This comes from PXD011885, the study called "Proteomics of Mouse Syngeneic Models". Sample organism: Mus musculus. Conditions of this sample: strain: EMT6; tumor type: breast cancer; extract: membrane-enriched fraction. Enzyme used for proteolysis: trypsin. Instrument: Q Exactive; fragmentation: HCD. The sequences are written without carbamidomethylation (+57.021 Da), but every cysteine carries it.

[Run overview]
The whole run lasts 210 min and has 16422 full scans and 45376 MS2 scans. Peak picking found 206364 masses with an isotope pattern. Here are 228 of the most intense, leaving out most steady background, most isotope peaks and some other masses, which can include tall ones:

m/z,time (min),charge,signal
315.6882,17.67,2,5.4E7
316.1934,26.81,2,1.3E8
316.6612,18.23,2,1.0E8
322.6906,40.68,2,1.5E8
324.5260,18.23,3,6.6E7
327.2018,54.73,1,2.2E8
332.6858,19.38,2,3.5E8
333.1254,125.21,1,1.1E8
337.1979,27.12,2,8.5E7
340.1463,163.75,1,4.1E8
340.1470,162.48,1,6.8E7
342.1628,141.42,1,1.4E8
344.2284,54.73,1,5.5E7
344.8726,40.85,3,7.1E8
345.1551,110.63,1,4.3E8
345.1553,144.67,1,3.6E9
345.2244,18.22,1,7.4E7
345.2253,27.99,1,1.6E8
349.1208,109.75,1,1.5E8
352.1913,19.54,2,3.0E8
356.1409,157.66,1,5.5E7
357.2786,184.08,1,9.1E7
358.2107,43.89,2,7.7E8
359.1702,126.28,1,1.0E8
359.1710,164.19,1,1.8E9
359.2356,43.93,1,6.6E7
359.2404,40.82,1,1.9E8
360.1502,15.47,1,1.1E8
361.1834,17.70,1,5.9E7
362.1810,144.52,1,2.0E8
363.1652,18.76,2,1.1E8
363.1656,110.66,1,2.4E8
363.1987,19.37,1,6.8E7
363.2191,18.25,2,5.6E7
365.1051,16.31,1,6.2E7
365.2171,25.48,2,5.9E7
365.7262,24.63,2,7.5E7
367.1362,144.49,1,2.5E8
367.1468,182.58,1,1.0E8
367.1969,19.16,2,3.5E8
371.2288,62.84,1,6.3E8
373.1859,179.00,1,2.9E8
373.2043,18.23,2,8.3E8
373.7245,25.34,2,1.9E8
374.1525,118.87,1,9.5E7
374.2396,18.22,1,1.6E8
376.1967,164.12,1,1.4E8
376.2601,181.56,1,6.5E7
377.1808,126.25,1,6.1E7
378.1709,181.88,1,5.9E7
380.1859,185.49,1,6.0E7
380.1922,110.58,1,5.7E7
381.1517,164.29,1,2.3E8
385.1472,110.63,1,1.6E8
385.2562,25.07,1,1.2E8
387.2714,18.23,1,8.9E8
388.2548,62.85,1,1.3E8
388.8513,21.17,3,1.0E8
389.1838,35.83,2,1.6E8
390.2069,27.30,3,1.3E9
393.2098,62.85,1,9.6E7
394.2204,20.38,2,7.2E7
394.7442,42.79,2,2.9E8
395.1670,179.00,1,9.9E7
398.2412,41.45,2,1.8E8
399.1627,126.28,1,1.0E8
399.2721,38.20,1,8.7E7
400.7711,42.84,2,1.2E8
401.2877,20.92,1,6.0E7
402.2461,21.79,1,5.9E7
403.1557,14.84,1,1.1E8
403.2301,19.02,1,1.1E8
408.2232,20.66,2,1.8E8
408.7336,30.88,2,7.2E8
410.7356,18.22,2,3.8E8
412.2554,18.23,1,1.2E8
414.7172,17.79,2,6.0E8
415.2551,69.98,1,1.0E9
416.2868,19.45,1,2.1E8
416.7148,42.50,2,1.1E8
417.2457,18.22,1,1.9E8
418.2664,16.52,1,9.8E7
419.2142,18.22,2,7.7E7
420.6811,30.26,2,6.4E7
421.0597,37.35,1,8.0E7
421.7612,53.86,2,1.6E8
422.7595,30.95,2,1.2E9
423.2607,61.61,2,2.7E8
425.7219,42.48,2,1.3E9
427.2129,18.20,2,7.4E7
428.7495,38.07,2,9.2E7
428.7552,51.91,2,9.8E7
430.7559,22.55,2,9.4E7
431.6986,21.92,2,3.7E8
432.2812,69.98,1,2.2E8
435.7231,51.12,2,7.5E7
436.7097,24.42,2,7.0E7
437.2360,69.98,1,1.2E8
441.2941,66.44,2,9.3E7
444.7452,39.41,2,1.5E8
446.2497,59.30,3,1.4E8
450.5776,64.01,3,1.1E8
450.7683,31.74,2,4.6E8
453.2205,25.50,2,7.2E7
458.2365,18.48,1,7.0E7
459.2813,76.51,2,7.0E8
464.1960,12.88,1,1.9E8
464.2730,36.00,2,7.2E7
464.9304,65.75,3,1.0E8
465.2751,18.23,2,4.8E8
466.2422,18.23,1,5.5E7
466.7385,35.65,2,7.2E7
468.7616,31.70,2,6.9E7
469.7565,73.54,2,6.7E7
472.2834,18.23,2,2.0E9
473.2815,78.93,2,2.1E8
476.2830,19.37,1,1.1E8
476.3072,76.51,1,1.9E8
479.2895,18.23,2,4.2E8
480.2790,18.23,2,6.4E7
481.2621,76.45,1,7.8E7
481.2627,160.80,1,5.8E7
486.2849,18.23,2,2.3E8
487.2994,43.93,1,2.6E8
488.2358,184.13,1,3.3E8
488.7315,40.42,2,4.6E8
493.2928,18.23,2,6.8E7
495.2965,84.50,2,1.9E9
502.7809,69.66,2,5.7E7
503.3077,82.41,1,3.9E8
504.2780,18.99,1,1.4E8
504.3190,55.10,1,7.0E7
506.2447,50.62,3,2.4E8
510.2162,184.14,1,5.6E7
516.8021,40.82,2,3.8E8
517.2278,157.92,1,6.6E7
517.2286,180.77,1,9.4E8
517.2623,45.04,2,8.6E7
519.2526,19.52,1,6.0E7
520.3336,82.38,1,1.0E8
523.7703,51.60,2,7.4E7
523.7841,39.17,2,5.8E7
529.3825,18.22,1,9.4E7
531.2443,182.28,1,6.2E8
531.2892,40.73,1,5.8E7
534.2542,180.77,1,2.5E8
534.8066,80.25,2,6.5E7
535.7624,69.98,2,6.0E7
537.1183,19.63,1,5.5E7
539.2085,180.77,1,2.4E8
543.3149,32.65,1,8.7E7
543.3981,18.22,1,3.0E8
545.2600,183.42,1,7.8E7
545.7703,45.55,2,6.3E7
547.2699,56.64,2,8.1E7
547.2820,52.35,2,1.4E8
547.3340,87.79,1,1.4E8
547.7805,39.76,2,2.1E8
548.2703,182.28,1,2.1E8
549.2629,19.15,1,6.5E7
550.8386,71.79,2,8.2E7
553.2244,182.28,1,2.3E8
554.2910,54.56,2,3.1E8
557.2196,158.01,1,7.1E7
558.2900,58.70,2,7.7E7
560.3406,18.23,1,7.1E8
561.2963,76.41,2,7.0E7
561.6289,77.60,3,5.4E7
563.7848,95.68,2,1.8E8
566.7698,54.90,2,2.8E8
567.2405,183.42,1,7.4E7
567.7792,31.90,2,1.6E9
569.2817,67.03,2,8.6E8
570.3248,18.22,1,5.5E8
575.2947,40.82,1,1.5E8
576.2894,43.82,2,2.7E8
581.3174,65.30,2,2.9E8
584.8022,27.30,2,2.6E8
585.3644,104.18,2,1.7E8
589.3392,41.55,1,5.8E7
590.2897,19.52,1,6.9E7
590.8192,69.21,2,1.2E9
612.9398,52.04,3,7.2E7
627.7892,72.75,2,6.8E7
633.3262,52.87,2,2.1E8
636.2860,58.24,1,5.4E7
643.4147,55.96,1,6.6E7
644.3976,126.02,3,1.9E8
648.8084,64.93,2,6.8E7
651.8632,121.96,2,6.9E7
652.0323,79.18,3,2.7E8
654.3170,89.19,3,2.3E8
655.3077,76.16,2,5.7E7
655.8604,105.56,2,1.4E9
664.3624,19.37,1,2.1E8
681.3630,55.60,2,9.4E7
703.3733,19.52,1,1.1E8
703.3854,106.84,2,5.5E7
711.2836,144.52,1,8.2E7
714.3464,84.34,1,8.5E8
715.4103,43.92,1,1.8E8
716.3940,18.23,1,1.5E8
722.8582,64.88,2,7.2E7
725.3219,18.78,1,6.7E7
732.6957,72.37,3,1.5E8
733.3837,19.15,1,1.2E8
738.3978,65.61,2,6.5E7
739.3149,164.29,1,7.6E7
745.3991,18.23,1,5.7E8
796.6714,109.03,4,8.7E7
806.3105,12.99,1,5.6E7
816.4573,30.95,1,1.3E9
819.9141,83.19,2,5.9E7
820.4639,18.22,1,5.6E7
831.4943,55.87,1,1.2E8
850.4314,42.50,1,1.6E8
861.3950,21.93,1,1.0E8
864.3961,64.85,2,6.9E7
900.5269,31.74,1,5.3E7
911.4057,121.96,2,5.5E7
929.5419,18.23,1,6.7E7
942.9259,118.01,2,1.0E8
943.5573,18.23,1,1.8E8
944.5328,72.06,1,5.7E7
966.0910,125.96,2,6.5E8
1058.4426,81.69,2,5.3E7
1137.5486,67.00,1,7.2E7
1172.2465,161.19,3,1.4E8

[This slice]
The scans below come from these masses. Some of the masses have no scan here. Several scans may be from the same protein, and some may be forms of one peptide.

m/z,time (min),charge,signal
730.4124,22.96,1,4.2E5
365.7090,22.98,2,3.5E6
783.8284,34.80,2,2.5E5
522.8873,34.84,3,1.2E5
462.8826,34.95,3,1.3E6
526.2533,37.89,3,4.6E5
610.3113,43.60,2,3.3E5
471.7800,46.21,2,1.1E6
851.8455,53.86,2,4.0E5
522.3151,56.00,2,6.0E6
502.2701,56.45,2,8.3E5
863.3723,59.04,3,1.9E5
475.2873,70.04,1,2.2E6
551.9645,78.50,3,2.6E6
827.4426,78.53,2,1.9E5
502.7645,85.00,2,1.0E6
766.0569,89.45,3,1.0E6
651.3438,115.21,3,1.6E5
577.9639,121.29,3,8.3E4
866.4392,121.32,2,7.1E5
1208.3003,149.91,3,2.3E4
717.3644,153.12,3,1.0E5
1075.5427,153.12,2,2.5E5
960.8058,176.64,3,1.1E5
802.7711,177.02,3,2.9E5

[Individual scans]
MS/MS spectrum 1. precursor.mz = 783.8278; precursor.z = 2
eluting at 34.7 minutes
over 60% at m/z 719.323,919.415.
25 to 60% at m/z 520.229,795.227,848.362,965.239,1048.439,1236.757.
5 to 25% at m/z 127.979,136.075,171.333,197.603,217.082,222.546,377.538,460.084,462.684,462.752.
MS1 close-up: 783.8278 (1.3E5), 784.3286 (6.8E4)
Peptide call: TDSSQEAEAQANCR (0.90)
Interpreted peaks: {"y4": 520.23, "y6 +AQ": 719.32, "y7 +E": 848.36, "y8 +A": 919.42, "y9 +E": 1048.44, "b2 +TD": 217.08}

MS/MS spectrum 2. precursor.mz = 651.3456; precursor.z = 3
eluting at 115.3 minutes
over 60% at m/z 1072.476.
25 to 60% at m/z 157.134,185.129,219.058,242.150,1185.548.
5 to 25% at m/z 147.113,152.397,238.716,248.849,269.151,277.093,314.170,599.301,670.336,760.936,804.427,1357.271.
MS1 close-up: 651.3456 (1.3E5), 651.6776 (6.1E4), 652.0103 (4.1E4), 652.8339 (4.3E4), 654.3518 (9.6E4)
Peptide call: LAELQVLLADTDAHWEK (0.90)
Interpreted peaks: {"y1 +K": 147.11, "y4 +HWE": 599.30, "y5 +A": 670.34, "y9": 1072.48, "y10 +L": 1185.55, "b2 +LA": 185.13, "b3 +E": 314.17, "a2": 157.13, "internal-LQ": 242.15}

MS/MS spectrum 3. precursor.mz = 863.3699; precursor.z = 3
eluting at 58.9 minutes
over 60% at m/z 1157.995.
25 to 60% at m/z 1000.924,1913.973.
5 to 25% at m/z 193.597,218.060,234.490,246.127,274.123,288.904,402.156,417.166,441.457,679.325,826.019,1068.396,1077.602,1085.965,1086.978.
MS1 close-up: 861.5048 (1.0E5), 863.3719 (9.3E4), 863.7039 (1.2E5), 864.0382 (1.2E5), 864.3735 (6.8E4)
Peptide call: ICGSGLNSDMMENNKEEGASTSEK (0.60)
Interpreted peaks: {"y7": 679.33, "y18^2+": 1000.92, "y20^2+ +GL": 1085.97, "y22^2+ +GS": 1158.00, "b2 +IC": 274.12, "a2": 246.13, "internal-CG": 218.06}

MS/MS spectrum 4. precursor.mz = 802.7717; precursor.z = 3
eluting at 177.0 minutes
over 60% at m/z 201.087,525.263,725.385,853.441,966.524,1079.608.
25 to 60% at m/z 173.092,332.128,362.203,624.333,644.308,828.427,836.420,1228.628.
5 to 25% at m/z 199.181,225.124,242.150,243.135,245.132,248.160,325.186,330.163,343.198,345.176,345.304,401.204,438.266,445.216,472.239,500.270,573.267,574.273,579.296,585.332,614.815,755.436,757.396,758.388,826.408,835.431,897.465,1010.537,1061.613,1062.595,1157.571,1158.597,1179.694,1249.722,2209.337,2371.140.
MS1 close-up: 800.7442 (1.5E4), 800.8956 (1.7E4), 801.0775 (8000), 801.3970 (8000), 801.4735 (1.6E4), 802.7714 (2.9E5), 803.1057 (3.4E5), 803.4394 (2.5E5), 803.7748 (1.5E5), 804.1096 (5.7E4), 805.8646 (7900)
Peptide call: AEMLQALASLEAVLLQTVYNTK (0.99)
Interpreted peaks: {"y2 +TK": 248.16, "y3 +N": 362.20, "y4 +Y": 525.26, "y5 +V": 624.33, "y6 +T": 725.39, "y7 +Q": 853.44, "y8 +L": 966.52, "y9 +L": 1079.61, "y11 +AV": 1249.72, "b2 +AE": 201.09, "b3 +M": 332.13, "b4 +L": 445.22, "b5 +Q": 573.27, "b6 +A": 644.31, "b7 +L": 757.40, "b8 +A": 828.43, "b11 +SLE": 1157.57, "b12 +A": 1228.63, "y3-NH3": 345.18, "y7-H2O": 835.43, "y7-NH3": 836.42, "y9-H2O": 1061.61, "y9-NH3": 1062.60, "b10-H2O": 1010.54, "a2": 173.09, "internal-LE-H2O": 225.12, "internal-LQ": 242.15, "internal-LE": 243.14, "internal-ML": 245.13, "internal-LQT-H2O": 325.19, "internal-SLE": 330.16, "internal-LQT": 343.20, "internal-ASLE": 401.20}

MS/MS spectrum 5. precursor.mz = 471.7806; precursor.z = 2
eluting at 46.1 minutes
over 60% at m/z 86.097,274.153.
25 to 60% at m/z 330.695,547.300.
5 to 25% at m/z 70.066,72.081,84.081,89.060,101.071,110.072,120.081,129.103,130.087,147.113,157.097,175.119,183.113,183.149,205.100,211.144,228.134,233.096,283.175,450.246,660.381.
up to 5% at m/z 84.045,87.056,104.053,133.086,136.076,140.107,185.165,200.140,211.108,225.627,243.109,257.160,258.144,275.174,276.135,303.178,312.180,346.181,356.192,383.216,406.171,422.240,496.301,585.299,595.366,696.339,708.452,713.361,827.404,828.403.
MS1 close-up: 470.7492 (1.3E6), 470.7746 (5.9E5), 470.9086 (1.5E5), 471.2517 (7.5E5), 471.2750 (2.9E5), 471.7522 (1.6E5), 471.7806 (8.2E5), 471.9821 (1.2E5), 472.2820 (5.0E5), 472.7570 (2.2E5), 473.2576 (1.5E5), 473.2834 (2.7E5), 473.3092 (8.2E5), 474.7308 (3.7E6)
Peptide call: KGPPIQFR (0.25)
Interpreted peaks: {"y1 +R": 175.12, "y3 +QF": 450.25, "y5 +PI": 660.38, "y5^2+": 330.70, "b3 +KGP": 283.18, "internal-PI-CO": 183.15, "internal-PI": 211.14, "internal-QF": 276.14, "P immonium": 70.07, "Q-NH3 immonium": 84.05, "K-NH3 immonium": 84.08, "L/I immonium": 86.10, "Q immonium": 101.07, "F immonium": 120.08}
Further peaks fit a co-eluting peptide: LNQYFQK/2 at m/z 470.75, with y1 147.11, b2 228.13, y2 275.17, b3 356.19, y3 422.24, y5 713.36, y6 827.40

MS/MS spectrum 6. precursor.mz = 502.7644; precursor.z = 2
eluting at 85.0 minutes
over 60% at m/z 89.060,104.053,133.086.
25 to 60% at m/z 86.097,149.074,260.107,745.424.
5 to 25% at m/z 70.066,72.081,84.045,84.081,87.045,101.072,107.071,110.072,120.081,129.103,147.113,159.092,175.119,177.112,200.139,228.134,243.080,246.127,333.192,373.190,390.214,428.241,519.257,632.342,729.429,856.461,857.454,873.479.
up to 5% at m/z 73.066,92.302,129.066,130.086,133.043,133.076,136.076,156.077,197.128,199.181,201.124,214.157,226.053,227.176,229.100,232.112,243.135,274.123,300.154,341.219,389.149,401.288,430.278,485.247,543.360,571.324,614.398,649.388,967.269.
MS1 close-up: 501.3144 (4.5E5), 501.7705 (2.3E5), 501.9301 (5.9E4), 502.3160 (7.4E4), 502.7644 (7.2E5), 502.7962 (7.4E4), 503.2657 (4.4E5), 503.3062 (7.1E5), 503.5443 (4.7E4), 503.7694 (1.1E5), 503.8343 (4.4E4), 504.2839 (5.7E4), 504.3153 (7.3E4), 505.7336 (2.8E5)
Peptide call: MQILEGWK (0.99)
Interpreted peaks: {"y1 +K": 147.11, "y2 +W": 333.19, "y3 +G": 390.21, "y4 +E": 519.26, "y5 +L": 632.34, "y6 +I": 745.42, "y7 +Q": 873.48, "b2 +MQ": 260.11, "b3 +I": 373.19, "y1-H2O": 129.10, "y1-NH3": 130.09, "y7-NH3": 856.46, "y7-H2O^2+": 428.24, "b2-NH3": 243.08, "a2": 232.11, "internal-IL-CO": 199.18, "internal-IL": 227.18, "internal-LE": 243.14, "internal-LEG": 300.15, "E-H2O immonium": 84.05, "K-NH3 immonium": 84.08, "L/I immonium": 86.10, "Q immonium": 101.07, "M immonium": 104.05, "W immonium": 159.09}

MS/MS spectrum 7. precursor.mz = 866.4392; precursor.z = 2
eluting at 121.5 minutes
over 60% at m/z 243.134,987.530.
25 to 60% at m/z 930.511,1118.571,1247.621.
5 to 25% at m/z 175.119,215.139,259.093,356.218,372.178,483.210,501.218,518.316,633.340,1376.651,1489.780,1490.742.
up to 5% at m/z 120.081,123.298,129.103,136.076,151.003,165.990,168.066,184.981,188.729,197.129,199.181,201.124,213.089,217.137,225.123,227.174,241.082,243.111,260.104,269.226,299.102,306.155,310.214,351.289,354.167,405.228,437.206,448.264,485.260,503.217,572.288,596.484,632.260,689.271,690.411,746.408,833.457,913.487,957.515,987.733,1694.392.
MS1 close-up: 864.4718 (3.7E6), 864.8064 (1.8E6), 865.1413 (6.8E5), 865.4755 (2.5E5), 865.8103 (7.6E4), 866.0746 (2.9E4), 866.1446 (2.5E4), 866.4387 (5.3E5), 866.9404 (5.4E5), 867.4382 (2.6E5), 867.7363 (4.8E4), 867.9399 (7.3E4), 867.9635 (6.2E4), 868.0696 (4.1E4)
Peptide call: IELEEMGPSLDLVMR (0.99)
Interpreted peaks: {"y1 +R": 175.12, "y3 +VM": 405.23, "y4 +L": 518.32, "y5 +D": 633.34, "y7 +SL": 833.46, "y8 +P": 930.51, "y9 +G": 987.53, "y10 +M": 1118.57, "y11 +E": 1247.62, "y12 +E": 1376.65, "b2 +IE": 243.13, "b3 +L": 356.22, "b4 +E": 485.26, "y8-NH3": 913.49, "b2-H2O": 225.12, "a2": 215.14, "internal-SL": 201.12, "internal-EE-H2O": 241.08, "internal-EE": 259.09, "internal-ELE-H2O": 354.17, "internal-ELE": 372.18, "internal-ELEE": 501.22, "internal-LEEM": 503.22}

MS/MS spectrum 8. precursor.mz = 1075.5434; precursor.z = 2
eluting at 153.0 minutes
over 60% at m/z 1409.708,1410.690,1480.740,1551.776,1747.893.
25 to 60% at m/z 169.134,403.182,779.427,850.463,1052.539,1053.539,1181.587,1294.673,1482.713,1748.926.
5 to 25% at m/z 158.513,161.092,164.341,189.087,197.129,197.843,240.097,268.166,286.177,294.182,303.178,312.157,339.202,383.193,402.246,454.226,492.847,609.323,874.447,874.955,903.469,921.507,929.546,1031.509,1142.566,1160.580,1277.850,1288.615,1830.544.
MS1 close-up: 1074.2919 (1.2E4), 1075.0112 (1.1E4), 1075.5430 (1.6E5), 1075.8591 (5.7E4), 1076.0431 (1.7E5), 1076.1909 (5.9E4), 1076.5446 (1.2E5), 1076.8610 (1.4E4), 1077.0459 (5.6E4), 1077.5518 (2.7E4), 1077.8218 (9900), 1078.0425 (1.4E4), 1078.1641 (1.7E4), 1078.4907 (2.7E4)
Peptide call: TSVDPVAADLEMAAGLSDIFK (0.99)
Interpreted peaks: {"y2 +FK": 294.18, "y5 +SDI": 609.32, "y7 +GL": 779.43, "y8 +A": 850.46, "y9 +A": 921.51, "y10 +M": 1052.54, "y11 +E": 1181.59, "y12 +L": 1294.67, "y13 +D": 1409.71, "y14 +A": 1480.74, "y15 +A": 1551.78, "y17 +PV": 1747.89, "y17^2+": 874.45, "b2 +TS": 189.09, "b4 +VD": 403.18, "a2": 161.09, "internal-PV-CO": 169.13, "internal-PV": 197.13, "internal-PVA": 268.17, "internal-VDP": 312.16, "internal-PVAA": 339.20, "internal-DPVA": 383.19, "y17^2+ isotope": 874.96, "y10 isotope": 1053.54}

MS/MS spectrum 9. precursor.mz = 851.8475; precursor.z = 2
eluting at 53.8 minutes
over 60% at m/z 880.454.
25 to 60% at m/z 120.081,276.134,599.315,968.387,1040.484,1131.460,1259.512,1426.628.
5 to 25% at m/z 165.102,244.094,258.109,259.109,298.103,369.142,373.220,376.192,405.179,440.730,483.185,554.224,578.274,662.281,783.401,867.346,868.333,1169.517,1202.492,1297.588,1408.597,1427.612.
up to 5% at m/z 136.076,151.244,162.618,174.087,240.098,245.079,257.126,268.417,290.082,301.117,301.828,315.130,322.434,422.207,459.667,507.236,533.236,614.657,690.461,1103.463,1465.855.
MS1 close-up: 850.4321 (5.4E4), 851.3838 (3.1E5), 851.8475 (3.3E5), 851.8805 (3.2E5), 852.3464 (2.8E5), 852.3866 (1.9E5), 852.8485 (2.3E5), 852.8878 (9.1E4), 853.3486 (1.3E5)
Peptide call: EADQGAYTCEAMNSR (0.99)
Interpreted peaks: {"y3 +NSR": 376.19, "y4 +M": 507.24, "y5 +A": 578.27, "y7 +CE": 867.35, "y8 +T": 968.39, "y9 +Y": 1131.46, "y10 +A": 1202.49, "y11 +G": 1259.51, "b3-H2O": 298.10, "b5-H2O": 483.19, "b6-H2O": 554.22, "internal-QGA": 257.13, "internal-DQG": 301.12, "internal-ADQ": 315.13, "Y immonium": 136.08}
Further peaks fit a co-eluting peptide: FQEQECPPSPEPTR/2 at m/z 851.38, with b2 276.13, y3 373.22, b3 405.18, b4 533.24, y5 599.32, b5 662.28, y7 783.40, y8 880.45, y9 1040.48, y11 1297.59, y12 1426.63

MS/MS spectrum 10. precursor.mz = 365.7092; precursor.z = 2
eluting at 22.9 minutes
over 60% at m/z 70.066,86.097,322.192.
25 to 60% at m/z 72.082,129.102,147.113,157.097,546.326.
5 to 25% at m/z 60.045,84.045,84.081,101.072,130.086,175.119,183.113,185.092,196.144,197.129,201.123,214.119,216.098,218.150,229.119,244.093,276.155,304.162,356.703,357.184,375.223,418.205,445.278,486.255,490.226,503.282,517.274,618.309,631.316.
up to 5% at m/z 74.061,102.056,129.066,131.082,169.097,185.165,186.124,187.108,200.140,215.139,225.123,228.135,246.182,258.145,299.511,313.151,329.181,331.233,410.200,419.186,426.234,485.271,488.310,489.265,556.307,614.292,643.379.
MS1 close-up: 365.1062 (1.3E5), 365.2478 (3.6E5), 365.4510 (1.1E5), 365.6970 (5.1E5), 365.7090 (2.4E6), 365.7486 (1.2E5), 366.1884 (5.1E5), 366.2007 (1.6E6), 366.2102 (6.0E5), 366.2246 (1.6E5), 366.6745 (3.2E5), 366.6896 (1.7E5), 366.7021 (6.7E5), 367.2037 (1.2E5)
Peptide call: SPTNLAK (0.99)
Interpreted peaks: {"y1 +K": 147.11, "y2 +A": 218.15, "y3 +L": 331.23, "y4 +N": 445.28, "y5 +T": 546.33, "y6 +P": 643.38, "y6^2+": 322.19, "b2 +SP": 185.09, "y1-H2O": 129.10, "y1-NH3": 130.09, "y2-H2O": 200.14, "y2-NH3": 201.12, "a1": 60.05, "a2": 157.10, "a3": 258.15, "p-H2O^2+": 356.70, "internal-TN": 216.10, "internal-NL": 228.14, "internal-PTN": 313.15, "internal-TNL": 329.18, "internal-PTNL": 426.23, "P immonium": 70.07, "T immonium": 74.06, "K-NH3 immonium": 84.08, "L/I immonium": 86.10}

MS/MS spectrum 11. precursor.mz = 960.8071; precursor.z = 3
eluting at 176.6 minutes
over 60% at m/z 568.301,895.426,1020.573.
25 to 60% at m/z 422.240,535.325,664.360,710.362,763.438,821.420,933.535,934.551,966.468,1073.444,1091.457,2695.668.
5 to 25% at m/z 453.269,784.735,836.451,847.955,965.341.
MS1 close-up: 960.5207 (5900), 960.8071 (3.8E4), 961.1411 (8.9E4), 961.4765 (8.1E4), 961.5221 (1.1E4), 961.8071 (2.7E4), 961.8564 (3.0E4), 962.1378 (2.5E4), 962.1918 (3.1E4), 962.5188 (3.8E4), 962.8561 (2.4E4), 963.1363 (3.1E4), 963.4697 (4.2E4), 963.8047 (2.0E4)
Peptide call: QSSLTMDGGDVPLLEDMASGIVELFQK (0.90)
Interpreted peaks: {"y3 +FQK": 422.24, "y4 +L": 535.33, "y5 +E": 664.36, "y6 +V": 763.44, "y8 +GI": 933.54, "y9 +S": 1020.57, "b11": 1091.46, "b11-H2O": 1073.44, "internal-PLLE": 453.27, "internal-PLLED": 568.30}

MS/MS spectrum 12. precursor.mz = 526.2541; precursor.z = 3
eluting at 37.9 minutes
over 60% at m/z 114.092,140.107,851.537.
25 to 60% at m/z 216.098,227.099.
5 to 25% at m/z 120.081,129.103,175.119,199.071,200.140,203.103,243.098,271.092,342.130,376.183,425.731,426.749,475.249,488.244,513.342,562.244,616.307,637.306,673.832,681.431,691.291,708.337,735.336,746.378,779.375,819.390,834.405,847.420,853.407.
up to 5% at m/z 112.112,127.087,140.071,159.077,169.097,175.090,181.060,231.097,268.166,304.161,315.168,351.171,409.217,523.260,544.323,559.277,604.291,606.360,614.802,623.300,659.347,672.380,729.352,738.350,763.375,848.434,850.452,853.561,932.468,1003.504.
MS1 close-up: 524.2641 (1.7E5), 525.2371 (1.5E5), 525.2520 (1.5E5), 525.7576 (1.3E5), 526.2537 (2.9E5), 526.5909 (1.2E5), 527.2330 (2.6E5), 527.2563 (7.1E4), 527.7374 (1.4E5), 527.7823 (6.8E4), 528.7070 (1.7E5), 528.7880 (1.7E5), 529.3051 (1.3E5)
Peptide call: TETQNALKEEEER (0.90)
Interpreted peaks: {"y1 +R": 175.12, "y2 +E": 304.16, "y4 +EE": 562.24, "y5 +E": 691.29, "y6 +K": 819.39, "y7 +L": 932.47, "y8 +A": 1003.50, "y9^2+ +N": 559.28, "y10^2+ +Q": 623.30, "y11^2+ +T": 673.83, "y12^2+ +E": 738.35, "b2 +TE": 231.10, "b11^2+": 637.31, "y10-NH3^2+": 614.80, "y12-H2O^2+": 729.35, "a2": 203.10}

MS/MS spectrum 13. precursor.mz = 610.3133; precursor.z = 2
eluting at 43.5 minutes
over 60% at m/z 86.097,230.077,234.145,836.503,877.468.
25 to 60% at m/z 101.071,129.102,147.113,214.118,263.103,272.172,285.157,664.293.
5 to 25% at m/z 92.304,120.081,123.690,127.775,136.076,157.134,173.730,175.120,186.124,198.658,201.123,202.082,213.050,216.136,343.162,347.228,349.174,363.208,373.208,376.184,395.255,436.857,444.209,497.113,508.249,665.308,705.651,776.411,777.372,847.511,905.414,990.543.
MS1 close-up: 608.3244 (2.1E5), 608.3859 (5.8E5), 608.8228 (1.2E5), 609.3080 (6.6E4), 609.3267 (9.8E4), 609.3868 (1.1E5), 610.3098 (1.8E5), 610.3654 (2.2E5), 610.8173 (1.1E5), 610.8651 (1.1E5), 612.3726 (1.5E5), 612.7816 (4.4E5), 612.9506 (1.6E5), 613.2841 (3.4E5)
Peptide call: NDITGELKDSK (0.99)
Interpreted peaks: {"y1 +K": 147.11, "y2 +S": 234.15, "y3 +D": 349.17, "y7": 776.41, "y8 +T": 877.47, "y9 +I": 990.54, "b2 +ND": 230.08, "b3 +I": 343.16, "b4 +T": 444.21, "y1-H2O": 129.10, "y2-H2O": 216.14, "b2-NH3": 213.05, "a2": 202.08, "L/I immonium": 86.10}

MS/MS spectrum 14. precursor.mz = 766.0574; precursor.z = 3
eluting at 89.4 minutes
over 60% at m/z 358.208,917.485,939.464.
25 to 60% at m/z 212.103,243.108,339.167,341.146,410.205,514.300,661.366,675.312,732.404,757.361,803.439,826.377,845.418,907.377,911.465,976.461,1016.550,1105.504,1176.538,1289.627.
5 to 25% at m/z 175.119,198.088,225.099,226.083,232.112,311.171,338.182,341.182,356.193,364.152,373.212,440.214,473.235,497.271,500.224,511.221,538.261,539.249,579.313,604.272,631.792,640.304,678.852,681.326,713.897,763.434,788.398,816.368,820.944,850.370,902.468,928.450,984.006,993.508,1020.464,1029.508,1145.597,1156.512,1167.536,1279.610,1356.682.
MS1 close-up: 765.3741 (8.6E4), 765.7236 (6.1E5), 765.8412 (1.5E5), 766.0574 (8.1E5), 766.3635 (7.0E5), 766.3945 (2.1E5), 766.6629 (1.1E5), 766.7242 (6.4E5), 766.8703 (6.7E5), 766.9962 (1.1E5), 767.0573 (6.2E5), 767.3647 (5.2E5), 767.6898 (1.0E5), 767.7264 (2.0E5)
Peptide call: GNDGRPTQLPNEVNAAFPLER as its M+1 isotope (0.90)
Interpreted peaks: {"y1 +R": 175.12, "y4 +PLE": 514.30, "y5 +F": 661.37, "y6 +A": 732.40, "y7 +A": 803.44, "y8 +N": 917.49, "y9 +V": 1016.55, "y10 +E": 1145.60, "y12 +PN": 1356.68, "y12^2+": 678.85, "b5": 500.22, "b8 +PTQ": 826.38, "b9 +L": 939.46, "b12 +PNE": 1279.61, "b12^2+": 640.30, "y4-NH3": 497.27, "b12-NH3^2+": 631.79, "b13-NH3^2+": 681.33, "a9": 911.47, "internal-PNE": 341.15, "internal-VNAA": 356.19, "internal-PNEV": 440.21}

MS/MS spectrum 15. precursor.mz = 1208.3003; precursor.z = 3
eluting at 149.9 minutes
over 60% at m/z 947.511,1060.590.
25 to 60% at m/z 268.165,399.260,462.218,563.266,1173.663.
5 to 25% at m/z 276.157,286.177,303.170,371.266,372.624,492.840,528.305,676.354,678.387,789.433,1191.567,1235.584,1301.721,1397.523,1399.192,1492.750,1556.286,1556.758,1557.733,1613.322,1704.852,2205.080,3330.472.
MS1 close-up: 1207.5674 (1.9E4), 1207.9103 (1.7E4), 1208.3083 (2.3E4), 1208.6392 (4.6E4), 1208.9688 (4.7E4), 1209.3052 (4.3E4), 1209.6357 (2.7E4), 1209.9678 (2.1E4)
Peptide call: LTALIESVLITHQPTWDDCQQLLGTLLTGEEK (0.90)
Interpreted peaks: {"y2 +EK": 276.16, "y4 +GE": 462.22, "y5 +T": 563.27, "y6 +L": 676.35, "y7 +L": 789.43, "y9 +GT": 947.51, "y10 +L": 1060.59, "y11 +L": 1173.66, "y12 +Q": 1301.72, "y15 +DCQ": 1704.85, "y27^2+": 1556.29, "b3 +LTA": 286.18, "b4 +L": 399.26, "b3-H2O": 268.17, "a4": 371.27}

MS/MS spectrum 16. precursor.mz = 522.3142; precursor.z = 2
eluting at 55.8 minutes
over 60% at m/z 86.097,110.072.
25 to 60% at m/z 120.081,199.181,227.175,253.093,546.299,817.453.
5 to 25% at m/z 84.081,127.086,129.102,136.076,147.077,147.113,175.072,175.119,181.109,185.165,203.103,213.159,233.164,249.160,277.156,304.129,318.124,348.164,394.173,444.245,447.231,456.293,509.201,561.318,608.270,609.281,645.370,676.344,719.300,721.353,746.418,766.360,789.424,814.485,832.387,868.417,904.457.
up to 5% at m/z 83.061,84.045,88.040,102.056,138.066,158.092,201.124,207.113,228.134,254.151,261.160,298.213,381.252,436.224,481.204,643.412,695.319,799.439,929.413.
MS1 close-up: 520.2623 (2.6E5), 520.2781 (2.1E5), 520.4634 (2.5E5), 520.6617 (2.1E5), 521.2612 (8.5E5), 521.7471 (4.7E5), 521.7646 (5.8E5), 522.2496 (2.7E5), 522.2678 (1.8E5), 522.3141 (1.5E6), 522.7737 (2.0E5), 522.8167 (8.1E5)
Peptide call: LLATVVSGQR (0.99)
Interpreted peaks: {"y1 +R": 175.12, "y4 +SGQ": 447.23, "y5 +V": 546.30, "y6 +V": 645.37, "y7 +T": 746.42, "y8 +A": 817.45, "b2 +LL": 227.18, "b3 +A": 298.21, "y1-NH3": 158.09, "y8-H2O": 799.44, "b4-H2O": 381.25, "a2": 199.18, "Q-NH3 immonium": 84.05, "L/I immonium": 86.10}
Further peaks fit a co-eluting peptide: HDLDLICR/2 at m/z 521.26, with b2 253.09, b4 481.20, y4 561.32, y5 676.34, y6 789.42, y7 904.46

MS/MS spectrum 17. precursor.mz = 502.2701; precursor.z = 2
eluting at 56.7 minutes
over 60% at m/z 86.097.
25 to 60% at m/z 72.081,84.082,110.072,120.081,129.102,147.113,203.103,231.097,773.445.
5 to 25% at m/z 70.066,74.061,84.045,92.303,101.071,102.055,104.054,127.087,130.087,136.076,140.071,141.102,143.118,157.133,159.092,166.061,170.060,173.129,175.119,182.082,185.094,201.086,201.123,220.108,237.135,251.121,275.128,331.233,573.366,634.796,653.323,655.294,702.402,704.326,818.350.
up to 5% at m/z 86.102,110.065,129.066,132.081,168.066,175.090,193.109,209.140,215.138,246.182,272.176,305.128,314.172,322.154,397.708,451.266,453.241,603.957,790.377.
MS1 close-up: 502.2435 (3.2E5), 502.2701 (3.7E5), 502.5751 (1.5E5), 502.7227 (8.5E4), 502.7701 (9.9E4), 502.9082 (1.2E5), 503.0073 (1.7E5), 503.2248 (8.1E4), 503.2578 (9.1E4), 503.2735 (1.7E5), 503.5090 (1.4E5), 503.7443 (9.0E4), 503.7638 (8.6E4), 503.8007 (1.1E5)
Peptide call: TEAELEALK (0.99)
Interpreted peaks: {"y1 +K": 147.11, "y3 +AL": 331.23, "y5 +LE": 573.37, "y6 +E": 702.40, "y7 +A": 773.45, "b2 +TE": 231.10, "y1-H2O": 129.10, "y1-NH3": 130.09, "b6-H2O": 655.29, "a1": 74.06, "a2": 203.10, "internal-AEL": 314.17, "E-H2O immonium": 84.05, "K-NH3 immonium": 84.08, "L/I immonium": 86.10, "E immonium": 102.06}

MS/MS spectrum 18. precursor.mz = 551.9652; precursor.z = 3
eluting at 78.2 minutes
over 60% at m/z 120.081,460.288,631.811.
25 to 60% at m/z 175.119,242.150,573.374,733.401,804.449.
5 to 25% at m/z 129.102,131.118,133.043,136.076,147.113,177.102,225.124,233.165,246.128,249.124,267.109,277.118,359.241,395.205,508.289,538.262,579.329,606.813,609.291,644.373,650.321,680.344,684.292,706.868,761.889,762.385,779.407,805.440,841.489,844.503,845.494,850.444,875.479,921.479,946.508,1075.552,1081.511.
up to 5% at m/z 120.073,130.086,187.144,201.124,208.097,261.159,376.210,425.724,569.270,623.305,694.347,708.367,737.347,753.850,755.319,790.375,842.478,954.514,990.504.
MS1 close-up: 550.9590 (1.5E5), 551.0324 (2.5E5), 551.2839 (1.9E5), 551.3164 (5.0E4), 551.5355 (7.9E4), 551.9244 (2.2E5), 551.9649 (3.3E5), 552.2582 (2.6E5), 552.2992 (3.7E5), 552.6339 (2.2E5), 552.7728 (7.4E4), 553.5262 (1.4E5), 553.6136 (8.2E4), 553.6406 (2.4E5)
Peptide call: LQISHEAAACITALR (0.99)
Interpreted peaks: {"y1 +R": 175.12, "y3 +AL": 359.24, "y4 +T": 460.29, "y5 +I": 573.37, "y6 +C": 733.40, "y7 +A": 804.45, "y8 +A": 875.48, "y9 +A": 946.51, "y10 +E": 1075.55, "y11^2+ +H": 606.81, "y12^2+ +S": 650.32, "y13^2+ +I": 706.87, "b2 +LQ": 242.15, "b5 +ISH": 579.33, "b6 +E": 708.37, "b7 +A": 779.41, "b8 +A": 850.44, "b8^2+": 425.72, "b9 +A": 921.48, "b10 +C": 1081.51, "y14-H2O^2+": 761.89, "b2-NH3": 225.12, "b7-NH3": 762.39, "internal-IS": 201.12, "internal-HE": 267.11, "C(cam) immonium": 133.04}

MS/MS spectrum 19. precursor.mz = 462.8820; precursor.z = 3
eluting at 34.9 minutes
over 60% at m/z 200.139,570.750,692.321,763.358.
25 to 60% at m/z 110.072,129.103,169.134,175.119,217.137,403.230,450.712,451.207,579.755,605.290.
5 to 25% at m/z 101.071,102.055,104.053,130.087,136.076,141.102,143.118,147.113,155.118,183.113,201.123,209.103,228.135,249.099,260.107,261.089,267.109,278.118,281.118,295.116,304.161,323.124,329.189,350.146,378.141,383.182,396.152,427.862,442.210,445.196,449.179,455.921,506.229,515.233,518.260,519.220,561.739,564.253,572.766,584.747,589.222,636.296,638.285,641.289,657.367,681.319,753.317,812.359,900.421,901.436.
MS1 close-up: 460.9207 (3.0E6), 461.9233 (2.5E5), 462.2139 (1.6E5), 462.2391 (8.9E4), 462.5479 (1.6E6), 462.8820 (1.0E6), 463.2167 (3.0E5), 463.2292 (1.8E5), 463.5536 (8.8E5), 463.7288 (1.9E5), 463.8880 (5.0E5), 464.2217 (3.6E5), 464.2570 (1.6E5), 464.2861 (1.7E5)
Peptide call: no confident match

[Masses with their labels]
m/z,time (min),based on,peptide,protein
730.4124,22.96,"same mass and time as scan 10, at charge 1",SPTNLAK,Gag-Pol polyprotein (A0A240FAT1)
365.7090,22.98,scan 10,SPTNLAK,Gag-Pol polyprotein (A0A240FAT1)
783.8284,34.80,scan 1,TDSSQEAEAQANCR,Xpo5
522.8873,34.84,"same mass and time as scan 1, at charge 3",TDSSQEAEAQANCR,Xpo5
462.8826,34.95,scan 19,not assigned,-
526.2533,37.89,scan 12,TETQNALKEEEER,Atrx
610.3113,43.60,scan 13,NDITGELKDSK,Nqo1
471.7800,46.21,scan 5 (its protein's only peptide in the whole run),KGPPIQFR (only a guess),"Rbm41, if the peptide is right (rests on one peptide)"
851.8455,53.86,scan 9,EADQGAYTCEAMNSR,Hspg2
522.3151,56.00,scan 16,LLATVVSGQR,Gag-Pol polyprotein (A0A240FAT1)
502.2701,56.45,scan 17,TEAELEALK,Syne2
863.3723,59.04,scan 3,ICGSGLNSDMMENNKEEGASTSEK (uncertain),"Atrx, if the peptide is right"
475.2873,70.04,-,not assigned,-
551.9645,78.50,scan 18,LQISHEAAACITALR,a variant or close relative of Dhx9
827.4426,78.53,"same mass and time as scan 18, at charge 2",LQISHEAAACITALR,a variant or close relative of Dhx9
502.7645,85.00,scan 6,MQILEGWK,Nqo1
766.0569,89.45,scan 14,GNDGRPTQLPNEVNAAFPLER as its M+1 isotope,-
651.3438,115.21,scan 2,LAELQVLLADTDAHWEK,Syne2
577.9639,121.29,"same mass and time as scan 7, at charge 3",IELEEMGPSLDLVMR,Rpf2
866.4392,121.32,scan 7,IELEEMGPSLDLVMR,Rpf2
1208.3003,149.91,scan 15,LTALIESVLITHQPTWDDCQQLLGTLLTGEEK,a variant or close relative of Gag-Pol polyprotein (A0A240FAT1)
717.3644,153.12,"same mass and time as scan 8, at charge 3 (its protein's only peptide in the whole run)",TSVDPVAADLEMAAGLSDIFK,Ccdc127 (rests on one peptide)
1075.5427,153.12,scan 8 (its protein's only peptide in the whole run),TSVDPVAADLEMAAGLSDIFK,Ccdc127 (rests on one peptide)
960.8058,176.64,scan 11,QSSLTMDGGDVPLLEDMASGIVELFQK,Syne2
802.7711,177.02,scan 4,AEMLQALASLEAVLLQTVYNTK,Hspg2

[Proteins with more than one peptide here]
- Scans 2, 11 and 17: 3 peptides of Nesprin-2 (Syne2, Q6ZWQ0). These scans cover residues 1155-1171, 5217-5243 and 6555-6563 of its 6874 residues.
- Scans 4 and 9: 2 peptides of Basement membrane-specific heparan sulfate proteoglycan core protein (Hspg2, Q05793). These scans cover residues 471-485 and 680-701 of its 3707 residues.
- Scans 6 and 13: 2 peptides of NAD(P)H dehydrogenase [quinone] 1 (Nqo1, Q64669). These scans cover residues 54-64 and 202-209 of its 274 residues.
- Scans 10, 15 and 16: 3 peptides of Gag-Pol polyprotein (A0A240FAT1) or of its close relatives.